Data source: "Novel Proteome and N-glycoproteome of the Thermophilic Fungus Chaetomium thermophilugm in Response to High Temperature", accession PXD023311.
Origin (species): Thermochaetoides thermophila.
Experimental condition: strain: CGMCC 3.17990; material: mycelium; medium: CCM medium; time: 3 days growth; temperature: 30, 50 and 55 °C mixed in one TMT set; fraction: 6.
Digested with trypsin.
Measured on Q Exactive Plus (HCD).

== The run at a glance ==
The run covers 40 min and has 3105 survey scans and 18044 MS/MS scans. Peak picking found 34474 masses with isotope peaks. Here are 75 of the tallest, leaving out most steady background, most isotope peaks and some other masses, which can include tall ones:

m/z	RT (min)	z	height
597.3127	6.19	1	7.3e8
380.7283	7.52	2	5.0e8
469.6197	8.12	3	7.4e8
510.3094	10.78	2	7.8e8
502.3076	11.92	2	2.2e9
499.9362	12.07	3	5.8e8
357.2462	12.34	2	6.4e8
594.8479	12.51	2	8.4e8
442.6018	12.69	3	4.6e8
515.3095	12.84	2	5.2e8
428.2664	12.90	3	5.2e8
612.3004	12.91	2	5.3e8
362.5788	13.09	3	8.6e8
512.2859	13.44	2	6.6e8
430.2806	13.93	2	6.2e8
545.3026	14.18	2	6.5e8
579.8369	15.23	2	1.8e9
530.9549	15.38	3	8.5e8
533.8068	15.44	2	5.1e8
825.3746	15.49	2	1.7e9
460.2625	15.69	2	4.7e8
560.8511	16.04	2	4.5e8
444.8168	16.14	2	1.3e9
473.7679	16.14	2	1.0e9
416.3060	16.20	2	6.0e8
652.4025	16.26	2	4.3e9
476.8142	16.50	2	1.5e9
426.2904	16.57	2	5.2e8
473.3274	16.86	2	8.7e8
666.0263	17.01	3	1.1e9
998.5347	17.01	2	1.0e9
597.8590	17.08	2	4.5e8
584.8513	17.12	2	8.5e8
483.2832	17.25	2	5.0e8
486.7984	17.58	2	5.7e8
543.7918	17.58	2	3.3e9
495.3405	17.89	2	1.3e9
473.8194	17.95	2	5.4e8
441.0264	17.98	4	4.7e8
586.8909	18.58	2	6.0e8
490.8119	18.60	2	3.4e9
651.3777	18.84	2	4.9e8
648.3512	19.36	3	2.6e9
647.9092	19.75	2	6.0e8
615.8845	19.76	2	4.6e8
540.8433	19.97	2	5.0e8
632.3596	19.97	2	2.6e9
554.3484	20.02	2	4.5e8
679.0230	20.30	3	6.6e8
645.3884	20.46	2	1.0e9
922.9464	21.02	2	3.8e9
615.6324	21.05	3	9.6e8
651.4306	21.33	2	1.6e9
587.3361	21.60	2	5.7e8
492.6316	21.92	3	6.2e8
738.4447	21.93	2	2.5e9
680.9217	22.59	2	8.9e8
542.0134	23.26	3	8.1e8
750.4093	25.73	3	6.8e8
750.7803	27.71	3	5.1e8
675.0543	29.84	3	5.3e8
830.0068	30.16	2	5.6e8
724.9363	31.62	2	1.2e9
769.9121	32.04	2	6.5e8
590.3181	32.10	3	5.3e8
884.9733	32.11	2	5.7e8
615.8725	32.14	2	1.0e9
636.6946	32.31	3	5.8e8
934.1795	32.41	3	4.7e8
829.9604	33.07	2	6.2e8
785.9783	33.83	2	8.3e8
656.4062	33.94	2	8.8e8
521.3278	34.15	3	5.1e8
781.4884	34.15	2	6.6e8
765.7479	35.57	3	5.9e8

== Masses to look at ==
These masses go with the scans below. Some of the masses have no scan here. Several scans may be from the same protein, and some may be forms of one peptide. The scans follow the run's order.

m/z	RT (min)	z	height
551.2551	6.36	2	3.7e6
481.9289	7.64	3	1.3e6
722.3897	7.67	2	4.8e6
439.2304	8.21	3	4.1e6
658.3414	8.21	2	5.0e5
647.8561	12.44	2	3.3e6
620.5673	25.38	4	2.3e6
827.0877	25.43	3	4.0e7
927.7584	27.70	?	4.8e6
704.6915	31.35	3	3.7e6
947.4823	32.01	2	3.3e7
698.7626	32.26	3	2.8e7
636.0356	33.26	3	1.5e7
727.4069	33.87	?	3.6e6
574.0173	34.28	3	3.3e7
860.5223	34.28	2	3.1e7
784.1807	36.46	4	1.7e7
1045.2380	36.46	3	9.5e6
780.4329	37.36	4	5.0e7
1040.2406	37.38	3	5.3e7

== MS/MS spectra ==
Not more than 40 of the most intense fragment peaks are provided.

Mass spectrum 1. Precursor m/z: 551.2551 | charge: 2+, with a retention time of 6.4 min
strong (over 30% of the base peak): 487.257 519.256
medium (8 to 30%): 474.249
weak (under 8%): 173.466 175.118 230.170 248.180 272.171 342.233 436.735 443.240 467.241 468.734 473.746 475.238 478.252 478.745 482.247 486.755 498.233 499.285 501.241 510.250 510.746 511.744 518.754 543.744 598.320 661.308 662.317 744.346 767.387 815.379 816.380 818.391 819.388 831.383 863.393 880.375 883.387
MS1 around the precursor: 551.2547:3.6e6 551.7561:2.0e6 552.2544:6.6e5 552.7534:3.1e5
Interpretation: [TMT6plex]-M[Oxidation]MM[Oxidation]ASNR 0.25 / [TMT6plex]-M[Oxidation]M[Oxidation]MASNR 0.20 / [TMT6plex]-MM[Oxidation]M[Oxidation]ASNR 0.15
Same sequence; the site is what is uncertain.
Peak annotations for the leading candidate: 175.118 = y1 | 230.170 = tag ion | 519.256 = parent-64^2 | 661.308 = y6-64 | 662.317 = b4-64 | 863.393 = b6-64

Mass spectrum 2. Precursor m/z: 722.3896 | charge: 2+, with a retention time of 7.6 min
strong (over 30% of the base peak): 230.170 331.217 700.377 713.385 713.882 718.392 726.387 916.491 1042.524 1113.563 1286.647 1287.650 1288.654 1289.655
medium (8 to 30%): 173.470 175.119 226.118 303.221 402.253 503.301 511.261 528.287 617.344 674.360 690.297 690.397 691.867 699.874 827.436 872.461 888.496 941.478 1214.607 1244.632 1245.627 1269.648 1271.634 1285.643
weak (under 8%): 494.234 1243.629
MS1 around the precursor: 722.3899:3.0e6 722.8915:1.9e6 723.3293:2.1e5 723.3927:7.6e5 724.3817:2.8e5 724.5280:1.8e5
Interpretation: [TMT6plex]-TATNTPTPQGAR 0.99
Peak annotations: 175.119 = y1 | 226.118 = int(PQ) | 230.170 = tag ion | 303.221 = a1 | 331.217 = b1 | 402.253 = b2 | 503.301 = b3 | 511.261 = y5-17 | 528.287 = y5 | 617.344 = b4 | 690.397 = a5 | 700.377 = b5-18 | 713.385 = parent-18^2 | 713.882 = parent-17^2 | 718.392 = b5 | 726.387 = y7 | 827.436 = y8 | 888.496 = a7 | 916.491 = b7 | 941.478 = y9 | 1042.524 = y10 | 1113.563 = y11

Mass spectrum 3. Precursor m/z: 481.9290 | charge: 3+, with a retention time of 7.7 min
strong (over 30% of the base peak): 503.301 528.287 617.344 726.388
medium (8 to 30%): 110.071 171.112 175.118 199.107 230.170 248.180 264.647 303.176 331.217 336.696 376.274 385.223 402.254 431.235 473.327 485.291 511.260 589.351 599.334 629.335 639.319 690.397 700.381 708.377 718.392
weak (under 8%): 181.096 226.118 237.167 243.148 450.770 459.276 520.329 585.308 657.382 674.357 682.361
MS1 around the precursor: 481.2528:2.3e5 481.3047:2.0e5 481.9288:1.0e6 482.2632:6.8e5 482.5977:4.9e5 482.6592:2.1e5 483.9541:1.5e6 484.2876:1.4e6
Same neutral mass as scan 2, at another charge and at about the same time. The peaks in common include that scan's b1, b2, b3, b4, b5, y1, y5 and y7.
Interpretation: [TMT6plex]-TATNTPTPQGAR 0.99
Peak annotations: 171.112 = int(TP-28) | 175.118 = y1 | 181.096 = int(TP-18) | 199.107 = int(TP) | 226.118 = int(PQ) | 230.170 = tag ion | 264.647 = y5^2 | 303.176 = y3 | 331.217 = b1 | 402.254 = b2 | 431.235 = y4 | 485.291 = b3-18 | 503.301 = b3 | 511.260 = y5-17 | 528.287 = y5 | 589.351 = a4 | 599.334 = b4-18 | 617.344 = b4 | 629.335 = y6 | 690.397 = a5 | 700.381 = b5-18 | 708.377 = y7-18 | 718.392 = b5 | 726.388 = y7

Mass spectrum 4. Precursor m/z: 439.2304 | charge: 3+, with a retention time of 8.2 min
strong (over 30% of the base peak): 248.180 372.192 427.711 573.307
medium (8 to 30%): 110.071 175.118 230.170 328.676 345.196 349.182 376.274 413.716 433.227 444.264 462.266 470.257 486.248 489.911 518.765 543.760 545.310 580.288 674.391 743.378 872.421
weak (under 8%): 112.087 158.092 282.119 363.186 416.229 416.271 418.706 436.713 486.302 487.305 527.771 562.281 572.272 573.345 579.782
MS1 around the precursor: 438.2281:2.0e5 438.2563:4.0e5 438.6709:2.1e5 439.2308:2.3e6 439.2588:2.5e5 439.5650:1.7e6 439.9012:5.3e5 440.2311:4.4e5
Interpretation: [TMT6plex]-DVESH[Carbamidomethyl]LSSR 0.90
Peak annotations: 110.071 = immonium H | 112.087 = immonium R-17 | 158.092 = y1-17 | 175.118 = y1 | 230.170 = tag ion | 282.119 = int(SH[Carbamidomethyl]) | 328.676 = y5^2 | 345.196 = b1 | 349.182 = y3 | 363.186 = y6-18^2 | 372.192 = y6^2 | 416.271 = a2 | 418.706 = b5-18^2 | 427.711 = b5^2 | 433.227 = parent-18^3 | 436.713 = y7^2 | 444.264 = b2 | 462.266 = y4 | 486.248 = y8^2 | 518.765 = b7-18^2 | 527.771 = b7^2 | 545.310 = a3 | 562.281 = b8-18^2 | 573.307 = b3 | 743.378 = y6 | 872.421 = y7

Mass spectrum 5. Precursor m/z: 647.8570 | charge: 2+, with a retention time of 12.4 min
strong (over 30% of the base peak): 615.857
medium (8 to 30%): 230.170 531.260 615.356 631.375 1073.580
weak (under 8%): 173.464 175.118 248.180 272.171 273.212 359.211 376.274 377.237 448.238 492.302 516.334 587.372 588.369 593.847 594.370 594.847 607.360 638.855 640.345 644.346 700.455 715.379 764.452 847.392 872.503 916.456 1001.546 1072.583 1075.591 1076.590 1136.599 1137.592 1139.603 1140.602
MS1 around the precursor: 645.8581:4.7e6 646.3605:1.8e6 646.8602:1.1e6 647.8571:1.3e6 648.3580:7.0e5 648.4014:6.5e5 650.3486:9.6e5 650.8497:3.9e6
Interpretation: [TMT6plex]-EGDLAGM[Oxidation]K[TMT6plex] 0.90
Peak annotations: 230.170 = tag ion | 359.211 = b1 | 376.274 = y1 | 516.334 = y3-64 | 531.260 = b3 | 587.372 = y4-64 | 615.857 = parent-64^2 | 638.855 = parent-18^2 | 644.346 = b4 | 700.455 = y5-64 | 715.379 = b5 | 764.452 = y5 | 872.503 = y7-64

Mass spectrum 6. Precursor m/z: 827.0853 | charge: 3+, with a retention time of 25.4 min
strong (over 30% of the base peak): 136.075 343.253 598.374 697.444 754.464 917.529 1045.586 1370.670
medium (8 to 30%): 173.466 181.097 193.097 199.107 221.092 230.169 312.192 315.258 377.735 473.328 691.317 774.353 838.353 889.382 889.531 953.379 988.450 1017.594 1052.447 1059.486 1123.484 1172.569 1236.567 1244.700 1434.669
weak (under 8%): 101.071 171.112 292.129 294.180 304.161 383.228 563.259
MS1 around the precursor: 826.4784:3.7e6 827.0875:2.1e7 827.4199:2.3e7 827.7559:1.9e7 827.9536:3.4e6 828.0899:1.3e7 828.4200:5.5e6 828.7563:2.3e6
Interpretation: [TMT6plex]-IPSAVGYQPTLAVDM[Oxidation]GAMQER 0.99
Peak annotations: 101.071 = immonium Q | 136.075 = immonium Y | 171.112 = int(AV) | 181.097 = int(PT-18) | 193.097 = int(GY-28) | 199.107 = int(PT) | 221.092 = int(GY) | 230.169 = tag ion | 292.129 = int(YQ) | 294.180 = int(PTL-18) | 304.161 = y2 | 312.192 = int(PTL) | 315.258 = a1 | 343.253 = b1 | 383.228 = int(PTLA) | 563.259 = y4 | 598.374 = b4 | 691.317 = y6 | 697.444 = b5 | 754.464 = b6 | 774.353 = y7-64 | 838.353 = y7 | 889.382 = y8-64 | 889.531 = a7 | 917.529 = b7 | 953.379 = y8 | 988.450 = y9-64 | 1017.594 = a8 | 1045.586 = b8 | 1052.447 = y9 | 1059.486 = y10-64 | 1123.484 = y10 | 1172.569 = y11-64 | 1236.567 = y11 | 1370.670 = y13-64 | 1434.669 = y13

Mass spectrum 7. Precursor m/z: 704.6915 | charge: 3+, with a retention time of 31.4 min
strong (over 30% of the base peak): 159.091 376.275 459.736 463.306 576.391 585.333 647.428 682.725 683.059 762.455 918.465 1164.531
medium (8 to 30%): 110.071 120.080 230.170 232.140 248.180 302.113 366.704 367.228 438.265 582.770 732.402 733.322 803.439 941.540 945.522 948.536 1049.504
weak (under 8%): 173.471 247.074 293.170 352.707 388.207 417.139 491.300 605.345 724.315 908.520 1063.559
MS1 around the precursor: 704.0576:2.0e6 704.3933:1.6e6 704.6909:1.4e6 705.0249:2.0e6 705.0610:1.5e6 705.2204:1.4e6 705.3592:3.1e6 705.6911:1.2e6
Interpretation: [TMT6plex]-HAFFADMDWDALSK[TMT6plex] 0.99
Peak annotations: 110.071 = immonium H | 120.080 = immonium F | 159.091 = immonium W | 230.170 = tag ion | 247.074 = int(DM) | 293.170 = b3^2 | 302.113 = int(DW) | 366.704 = b4^2 | 367.228 = b1 | 376.275 = y1 | 417.139 = int(DWD) | 438.265 = b2 | 459.736 = b6^2 | 463.306 = y2 | 576.391 = y3 | 582.770 = b8^2 | 585.333 = b3 | 647.428 = y4 | 724.315 = b10-18^2 | 732.402 = b4 | 733.322 = b10^2 | 762.455 = y5 | 803.439 = b5 | 918.465 = b6 | 948.536 = y6 | 1049.504 = b7 | 1063.559 = y7 | 1164.531 = b8

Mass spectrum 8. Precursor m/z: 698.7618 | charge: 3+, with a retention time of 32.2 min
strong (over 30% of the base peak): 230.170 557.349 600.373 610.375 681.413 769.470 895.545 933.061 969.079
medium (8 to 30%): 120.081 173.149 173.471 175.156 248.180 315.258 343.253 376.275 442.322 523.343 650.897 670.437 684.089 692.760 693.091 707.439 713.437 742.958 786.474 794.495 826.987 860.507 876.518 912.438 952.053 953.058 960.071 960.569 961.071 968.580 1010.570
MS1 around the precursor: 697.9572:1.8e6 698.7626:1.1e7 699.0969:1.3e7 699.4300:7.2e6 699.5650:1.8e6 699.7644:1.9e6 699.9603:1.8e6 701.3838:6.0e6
Interpretation: [TMT6plex]-LVDLK[TMT6plex]D[Carbamidomethyl]TIASFK[TMT6plex] 0.70
Peak annotations: 120.081 = immonium F | 230.170 = tag ion | 315.258 = a1 | 343.253 = b1 | 376.275 = y1 | 442.322 = b2 | 523.343 = y2 | 557.349 = b3 | 600.373 = b6^2 | 610.375 = y3 | 650.897 = b7^2 | 670.437 = b4 | 681.413 = y4 | 692.760 = parent-18^3 | 693.091 = parent-17^3 | 707.439 = b8^2 | 742.958 = b9^2 | 769.470 = y9^2 | 786.474 = b10^2 | 794.495 = y5 | 826.987 = y10^2 | 876.518 = y11^2 | 895.545 = y6

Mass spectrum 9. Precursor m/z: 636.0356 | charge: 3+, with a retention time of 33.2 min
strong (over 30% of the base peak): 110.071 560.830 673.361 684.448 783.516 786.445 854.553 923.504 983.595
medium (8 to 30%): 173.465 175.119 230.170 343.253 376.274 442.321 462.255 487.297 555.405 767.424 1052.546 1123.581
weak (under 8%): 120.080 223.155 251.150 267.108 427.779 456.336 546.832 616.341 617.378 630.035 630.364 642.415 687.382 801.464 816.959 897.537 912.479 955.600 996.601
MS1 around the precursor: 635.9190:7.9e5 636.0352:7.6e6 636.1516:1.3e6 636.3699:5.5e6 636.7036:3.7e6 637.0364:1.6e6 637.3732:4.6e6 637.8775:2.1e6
Interpretation: [TMT6plex]-LVLEVAQ[Deamidated]HLGENVVR 0.99
Peak annotations: 110.071 = immonium H | 175.119 = y1 | 223.155 = int(HL-28) | 230.170 = tag ion | 251.150 = int(HL) | 267.108 = int(Q[Deamidated]H) | 343.253 = b1 | 442.321 = b2 | 462.255 = y8^2 | 487.297 = y4 | 555.405 = b3 | 560.830 = b8^2 | 616.341 = y5 | 617.378 = b9^2 | 630.035 = parent-18^3 | 630.364 = parent-17^3 | 673.361 = y6 | 684.448 = b4 | 767.424 = b12^2 | 783.516 = b5 | 786.445 = y7 | 816.959 = b13^2 | 854.553 = b6 | 923.504 = y8 | 955.600 = a7 | 983.595 = b7 | 1052.546 = y9 | 1123.581 = y10

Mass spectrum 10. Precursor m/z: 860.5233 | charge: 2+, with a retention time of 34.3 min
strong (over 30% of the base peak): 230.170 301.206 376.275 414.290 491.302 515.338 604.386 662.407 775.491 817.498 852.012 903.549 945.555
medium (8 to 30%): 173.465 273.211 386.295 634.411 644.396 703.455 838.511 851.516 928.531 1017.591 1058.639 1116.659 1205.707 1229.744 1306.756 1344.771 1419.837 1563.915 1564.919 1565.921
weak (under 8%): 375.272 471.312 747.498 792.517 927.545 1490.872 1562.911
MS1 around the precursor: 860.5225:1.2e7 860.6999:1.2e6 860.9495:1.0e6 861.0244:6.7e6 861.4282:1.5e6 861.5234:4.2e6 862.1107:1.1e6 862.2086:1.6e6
Interpretation: [TMT6plex]-ALTFLQNVIDK[TMT6plex] 0.99
Peak annotations: 230.170 = tag ion | 273.211 = a1 | 301.206 = b1 | 376.275 = y1 | 386.295 = a2 | 414.290 = b2 | 491.302 = y2 | 515.338 = b3 | 604.386 = y3 | 634.411 = a4 | 644.396 = b4-18 | 662.407 = b4 | 703.455 = y4 | 747.498 = a5 | 775.491 = b5 | 817.498 = y5 | 851.516 = parent-18^2 | 852.012 = parent-17^2 | 903.549 = b6 | 927.545 = y6-18 | 928.531 = y6-17 | 945.555 = y6 | 1017.591 = b7 | 1058.639 = y7 | 1116.659 = b8 | 1205.707 = y8 | 1229.744 = b9 | 1306.756 = y9 | 1344.771 = b10 | 1419.837 = y10

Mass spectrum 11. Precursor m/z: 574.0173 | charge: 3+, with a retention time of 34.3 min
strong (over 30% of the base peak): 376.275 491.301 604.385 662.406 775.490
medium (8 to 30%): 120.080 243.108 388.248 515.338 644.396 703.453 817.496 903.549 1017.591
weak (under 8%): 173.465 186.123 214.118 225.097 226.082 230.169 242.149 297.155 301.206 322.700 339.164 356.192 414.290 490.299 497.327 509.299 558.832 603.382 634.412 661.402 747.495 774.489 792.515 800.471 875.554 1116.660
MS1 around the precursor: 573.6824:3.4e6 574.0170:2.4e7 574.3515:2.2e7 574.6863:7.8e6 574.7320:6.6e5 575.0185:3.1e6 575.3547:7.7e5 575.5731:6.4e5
Same neutral mass as scan 10, at another charge and at about the same time. Shared peaks include scan 10's b6, b7, b8, y1, y2, y3, y4 and y5.
Interpretation: [TMT6plex]-ALTFLQNVIDK[TMT6plex] 0.99
Peak annotations: 120.080 = immonium F | 186.123 = int(NV-28) | 214.118 = int(NV) | 230.169 = tag ion | 242.149 = int(LQ) | 243.108 = int(QN) | 301.206 = b1 | 356.192 = int(LQN) | 376.275 = y1 | 414.290 = b2 | 491.301 = y2 | 497.327 = b3-18 | 515.338 = b3 | 604.385 = y3 | 634.412 = a4 | 644.396 = b4-18 | 662.406 = b4 | 703.453 = y4 | 747.495 = a5 | 775.490 = b5 | 800.471 = y5-17 | 817.496 = y5 | 875.554 = a6 | 903.549 = b6 | 1017.591 = b7 | 1116.660 = b8

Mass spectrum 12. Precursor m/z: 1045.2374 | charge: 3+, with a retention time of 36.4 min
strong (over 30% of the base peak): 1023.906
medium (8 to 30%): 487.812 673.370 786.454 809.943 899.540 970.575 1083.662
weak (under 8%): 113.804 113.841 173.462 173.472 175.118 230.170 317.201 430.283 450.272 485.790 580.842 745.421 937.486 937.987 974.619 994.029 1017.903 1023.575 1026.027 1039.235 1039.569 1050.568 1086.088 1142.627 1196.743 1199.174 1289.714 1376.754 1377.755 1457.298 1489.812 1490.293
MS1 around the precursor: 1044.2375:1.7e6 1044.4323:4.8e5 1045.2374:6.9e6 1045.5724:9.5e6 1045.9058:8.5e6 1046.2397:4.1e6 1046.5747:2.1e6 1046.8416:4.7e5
Interpretation: [TMT6plex]-SLQDIIAILGM[Oxidation]DELSEADK[TMT6plex]LTVER 0.99
Peak annotations: 175.118 = y1 | 230.170 = tag ion | 317.201 = b1 | 430.283 = b2 | 487.812 = y6^2 | 580.842 = y8^2 | 673.370 = b4 | 745.421 = y11^2 | 786.454 = b5 | 809.943 = y12^2 | 899.540 = b6 | 970.575 = b7 | 974.619 = y6 | 994.029 = y16-64^2 | 1023.906 = parent-64^3 | 1026.027 = y16^2 | 1039.235 = parent-18^3 | 1039.569 = parent-17^3 | 1083.662 = b8 | 1196.743 = b9 | 1289.714 = y9 | 1376.754 = y10 | 1377.755 = y10+i

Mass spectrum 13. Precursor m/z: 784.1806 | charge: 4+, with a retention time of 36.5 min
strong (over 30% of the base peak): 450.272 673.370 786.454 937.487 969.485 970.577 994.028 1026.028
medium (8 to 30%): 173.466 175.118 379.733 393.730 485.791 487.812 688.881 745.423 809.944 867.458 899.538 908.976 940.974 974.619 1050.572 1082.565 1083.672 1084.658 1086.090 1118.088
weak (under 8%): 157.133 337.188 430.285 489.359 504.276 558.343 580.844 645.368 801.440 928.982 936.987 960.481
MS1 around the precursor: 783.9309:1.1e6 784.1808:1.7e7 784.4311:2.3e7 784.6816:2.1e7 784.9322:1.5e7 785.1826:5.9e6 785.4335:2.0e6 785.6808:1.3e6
Same neutral mass as scan 12, in a different charge state and at about the same time. Shared peaks include that scan's b7, y1, y6, y6^2, y8^2, y11^2, y12^2 and y16^2.
Interpretation: [TMT6plex]-SLQDIIAILGM[Oxidation]DELSEADK[TMT6plex]LTVER 0.99
Peak annotations: 175.118 = y1 | 430.285 = b2 | 487.812 = y6^2 | 504.276 = y4 | 558.343 = b3 | 580.844 = y8^2 | 645.368 = y9^2 | 673.370 = b4 | 688.881 = y10^2 | 745.423 = y11^2 | 786.454 = b5 | 809.944 = y12^2 | 867.458 = y13^2 | 899.538 = b6 | 908.976 = y14-64^2 | 937.487 = y15-64^2 | 940.974 = y14^2 | 960.481 = y15-18^2 | 969.485 = y15^2 | 970.577 = b7 | 974.619 = y6 | 994.028 = y16-64^2 | 1026.028 = y16^2 | 1050.572 = y17-64^2 | 1082.565 = y17^2 | 1086.090 = y18-64^2 | 1118.088 = y18^2

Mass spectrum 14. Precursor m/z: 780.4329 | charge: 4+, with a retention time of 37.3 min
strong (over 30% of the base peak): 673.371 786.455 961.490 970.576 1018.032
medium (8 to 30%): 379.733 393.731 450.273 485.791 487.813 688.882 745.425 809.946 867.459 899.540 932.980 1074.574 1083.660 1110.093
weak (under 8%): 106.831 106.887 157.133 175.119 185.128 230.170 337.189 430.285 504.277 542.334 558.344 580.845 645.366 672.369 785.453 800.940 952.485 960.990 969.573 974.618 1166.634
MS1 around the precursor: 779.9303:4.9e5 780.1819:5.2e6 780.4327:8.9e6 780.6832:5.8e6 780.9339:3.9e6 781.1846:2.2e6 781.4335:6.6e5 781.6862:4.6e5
Interpretation: [TMT6plex]-SLQDIIAILGMDELSEADK[TMT6plex]LTVER isolated at M+1 0.99
Peak annotations: 157.133 = int(IA-28) | 175.119 = y1 | 185.128 = int(IA) | 230.170 = tag ion | 430.285 = b2 | 487.813 = y6^2 | 504.277 = y4 | 558.344 = b3 | 580.845 = y8^2 | 645.366 = y9^2 | 673.371 = b4 | 688.882 = y10^2 | 745.425 = y11^2 | 786.455 = b5 | 800.940 = y12-18^2 | 809.946 = y12^2 | 867.459 = y13^2 | 899.540 = b6 | 932.980 = y14^2 | 952.485 = y15-18^2 | 961.490 = y15^2 | 970.576 = b7 | 974.618 = y6 | 1018.032 = y16^2 | 1074.574 = y17^2 | 1083.660 = b8 | 1110.093 = y18^2 | 1166.634 = y19^2

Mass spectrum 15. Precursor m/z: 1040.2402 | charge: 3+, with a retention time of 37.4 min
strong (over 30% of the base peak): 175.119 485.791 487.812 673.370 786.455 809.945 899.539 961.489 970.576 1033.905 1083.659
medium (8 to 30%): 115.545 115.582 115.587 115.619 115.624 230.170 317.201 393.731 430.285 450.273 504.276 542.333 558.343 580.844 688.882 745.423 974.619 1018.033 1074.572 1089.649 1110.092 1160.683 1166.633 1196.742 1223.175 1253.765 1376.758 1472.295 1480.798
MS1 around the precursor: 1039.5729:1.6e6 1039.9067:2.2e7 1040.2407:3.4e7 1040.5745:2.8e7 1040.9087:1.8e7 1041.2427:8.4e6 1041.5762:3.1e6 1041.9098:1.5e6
Interpretation: [TMT6plex]-SLQDIIAILGMDELSEADK[TMT6plex]LTVER isolated at M+1 0.99
Peak annotations: 175.119 = y1 | 230.170 = tag ion | 317.201 = b1 | 430.285 = b2 | 487.812 = y6^2 | 504.276 = y4 | 558.343 = b3 | 580.844 = y8^2 | 673.370 = b4 | 688.882 = y10^2 | 745.423 = y11^2 | 786.455 = b5 | 809.945 = y12^2 | 899.539 = b6 | 961.489 = y15^2 | 970.576 = b7 | 974.619 = y6 | 1018.033 = y16^2 | 1033.905 = parent-18^3 | 1074.572 = y17^2 | 1083.659 = b8 | 1089.649 = y7 | 1110.092 = y18^2 | 1160.683 = y8 | 1166.633 = y19^2 | 1196.742 = b9 | 1223.175 = y20^2 | 1253.765 = b10 | 1376.758 = y10 | 1472.295 = b23^2

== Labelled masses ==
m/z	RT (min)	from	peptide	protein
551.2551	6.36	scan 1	[TMT6plex]-M[Oxidation]MM[Oxidation]ASNR (only a guess)	Translocon Sec61/SecY plug domain-containing protein (G0SHC8), if the peptide is right
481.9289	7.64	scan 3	[TMT6plex]-TATNTPTPQGAR	non-specific serine/threonine protein kinase (G0SBT9)
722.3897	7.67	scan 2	[TMT6plex]-TATNTPTPQGAR	non-specific serine/threonine protein kinase (G0SBT9)
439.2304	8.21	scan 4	[TMT6plex]-DVESH[Carbamidomethyl]LSSR	Large ribosomal subunit protein uL22 (G0SGY1)
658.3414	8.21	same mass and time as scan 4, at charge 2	[TMT6plex]-DVESH[Carbamidomethyl]LSSR	Large ribosomal subunit protein uL22 (G0SGY1)
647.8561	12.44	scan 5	[TMT6plex]-EGDLAGM[Oxidation]K[TMT6plex]	Translocon Sec61/SecY plug domain-containing protein (G0SHC8)
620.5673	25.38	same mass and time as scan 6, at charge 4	[TMT6plex]-IPSAVGYQPTLAVDM[Oxidation]GAMQER	ATP synthase subunit beta (G0RYC9)
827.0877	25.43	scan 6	[TMT6plex]-IPSAVGYQPTLAVDM[Oxidation]GAMQER	ATP synthase subunit beta (G0RYC9)
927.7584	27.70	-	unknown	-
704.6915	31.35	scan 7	[TMT6plex]-HAFFADMDWDALSK[TMT6plex]	non-specific serine/threonine protein kinase (G0SBT9)
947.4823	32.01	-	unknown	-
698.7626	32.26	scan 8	[TMT6plex]-LVDLK[TMT6plex]D[Carbamidomethyl]TIASFK[TMT6plex] (uncertain)	ATP synthase subunit beta (G0RYC9), if the peptide is right
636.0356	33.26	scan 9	[TMT6plex]-LVLEVAQ[Deamidated]HLGENVVR	ATP synthase subunit beta (G0RYC9)
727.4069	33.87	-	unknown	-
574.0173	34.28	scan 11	[TMT6plex]-ALTFLQNVIDK[TMT6plex]	Large ribosomal subunit protein uL22 (G0SGY1)
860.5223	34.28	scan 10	[TMT6plex]-ALTFLQNVIDK[TMT6plex]	Large ribosomal subunit protein uL22 (G0SGY1)
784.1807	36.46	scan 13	[TMT6plex]-SLQDIIAILGM[Oxidation]DELSEADK[TMT6plex]LTVER	ATP synthase subunit beta (G0RYC9)
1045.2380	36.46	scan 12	[TMT6plex]-SLQDIIAILGM[Oxidation]DELSEADK[TMT6plex]LTVER	ATP synthase subunit beta (G0RYC9)
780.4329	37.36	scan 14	[TMT6plex]-SLQDIIAILGMDELSEADK[TMT6plex]LTVER isolated at M+1	ATP synthase subunit beta (G0RYC9)
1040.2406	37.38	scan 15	[TMT6plex]-SLQDIIAILGMDELSEADK[TMT6plex]LTVER isolated at M+1	ATP synthase subunit beta (G0RYC9)

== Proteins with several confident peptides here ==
- Scans 2, 3 and 7: 2 peptides of non-specific serine/threonine protein kinase (CTHT_0054760, G0SBT9, Chaetomium thermophilum). These scans cover residues 309-320 and 768-781 of its 911 residues.
- Scans 4, 10 and 11: 2 peptides of Large ribosomal subunit protein uL22 (CTHT_0067970, G0SGY1, Chaetomium thermophilum). These scans cover residues 44-54 and 166-174 of its 187 residues.
- Scans 6, 9, 12, 13, 14 and 15: 3 peptides of ATP synthase subunit beta (CTHT_0006240, G0RYC9, Chaetomium thermophilum). These scans cover residues 88-102, 317-337 and 425-448 of its 524 residues. Scan 8 may belong here too.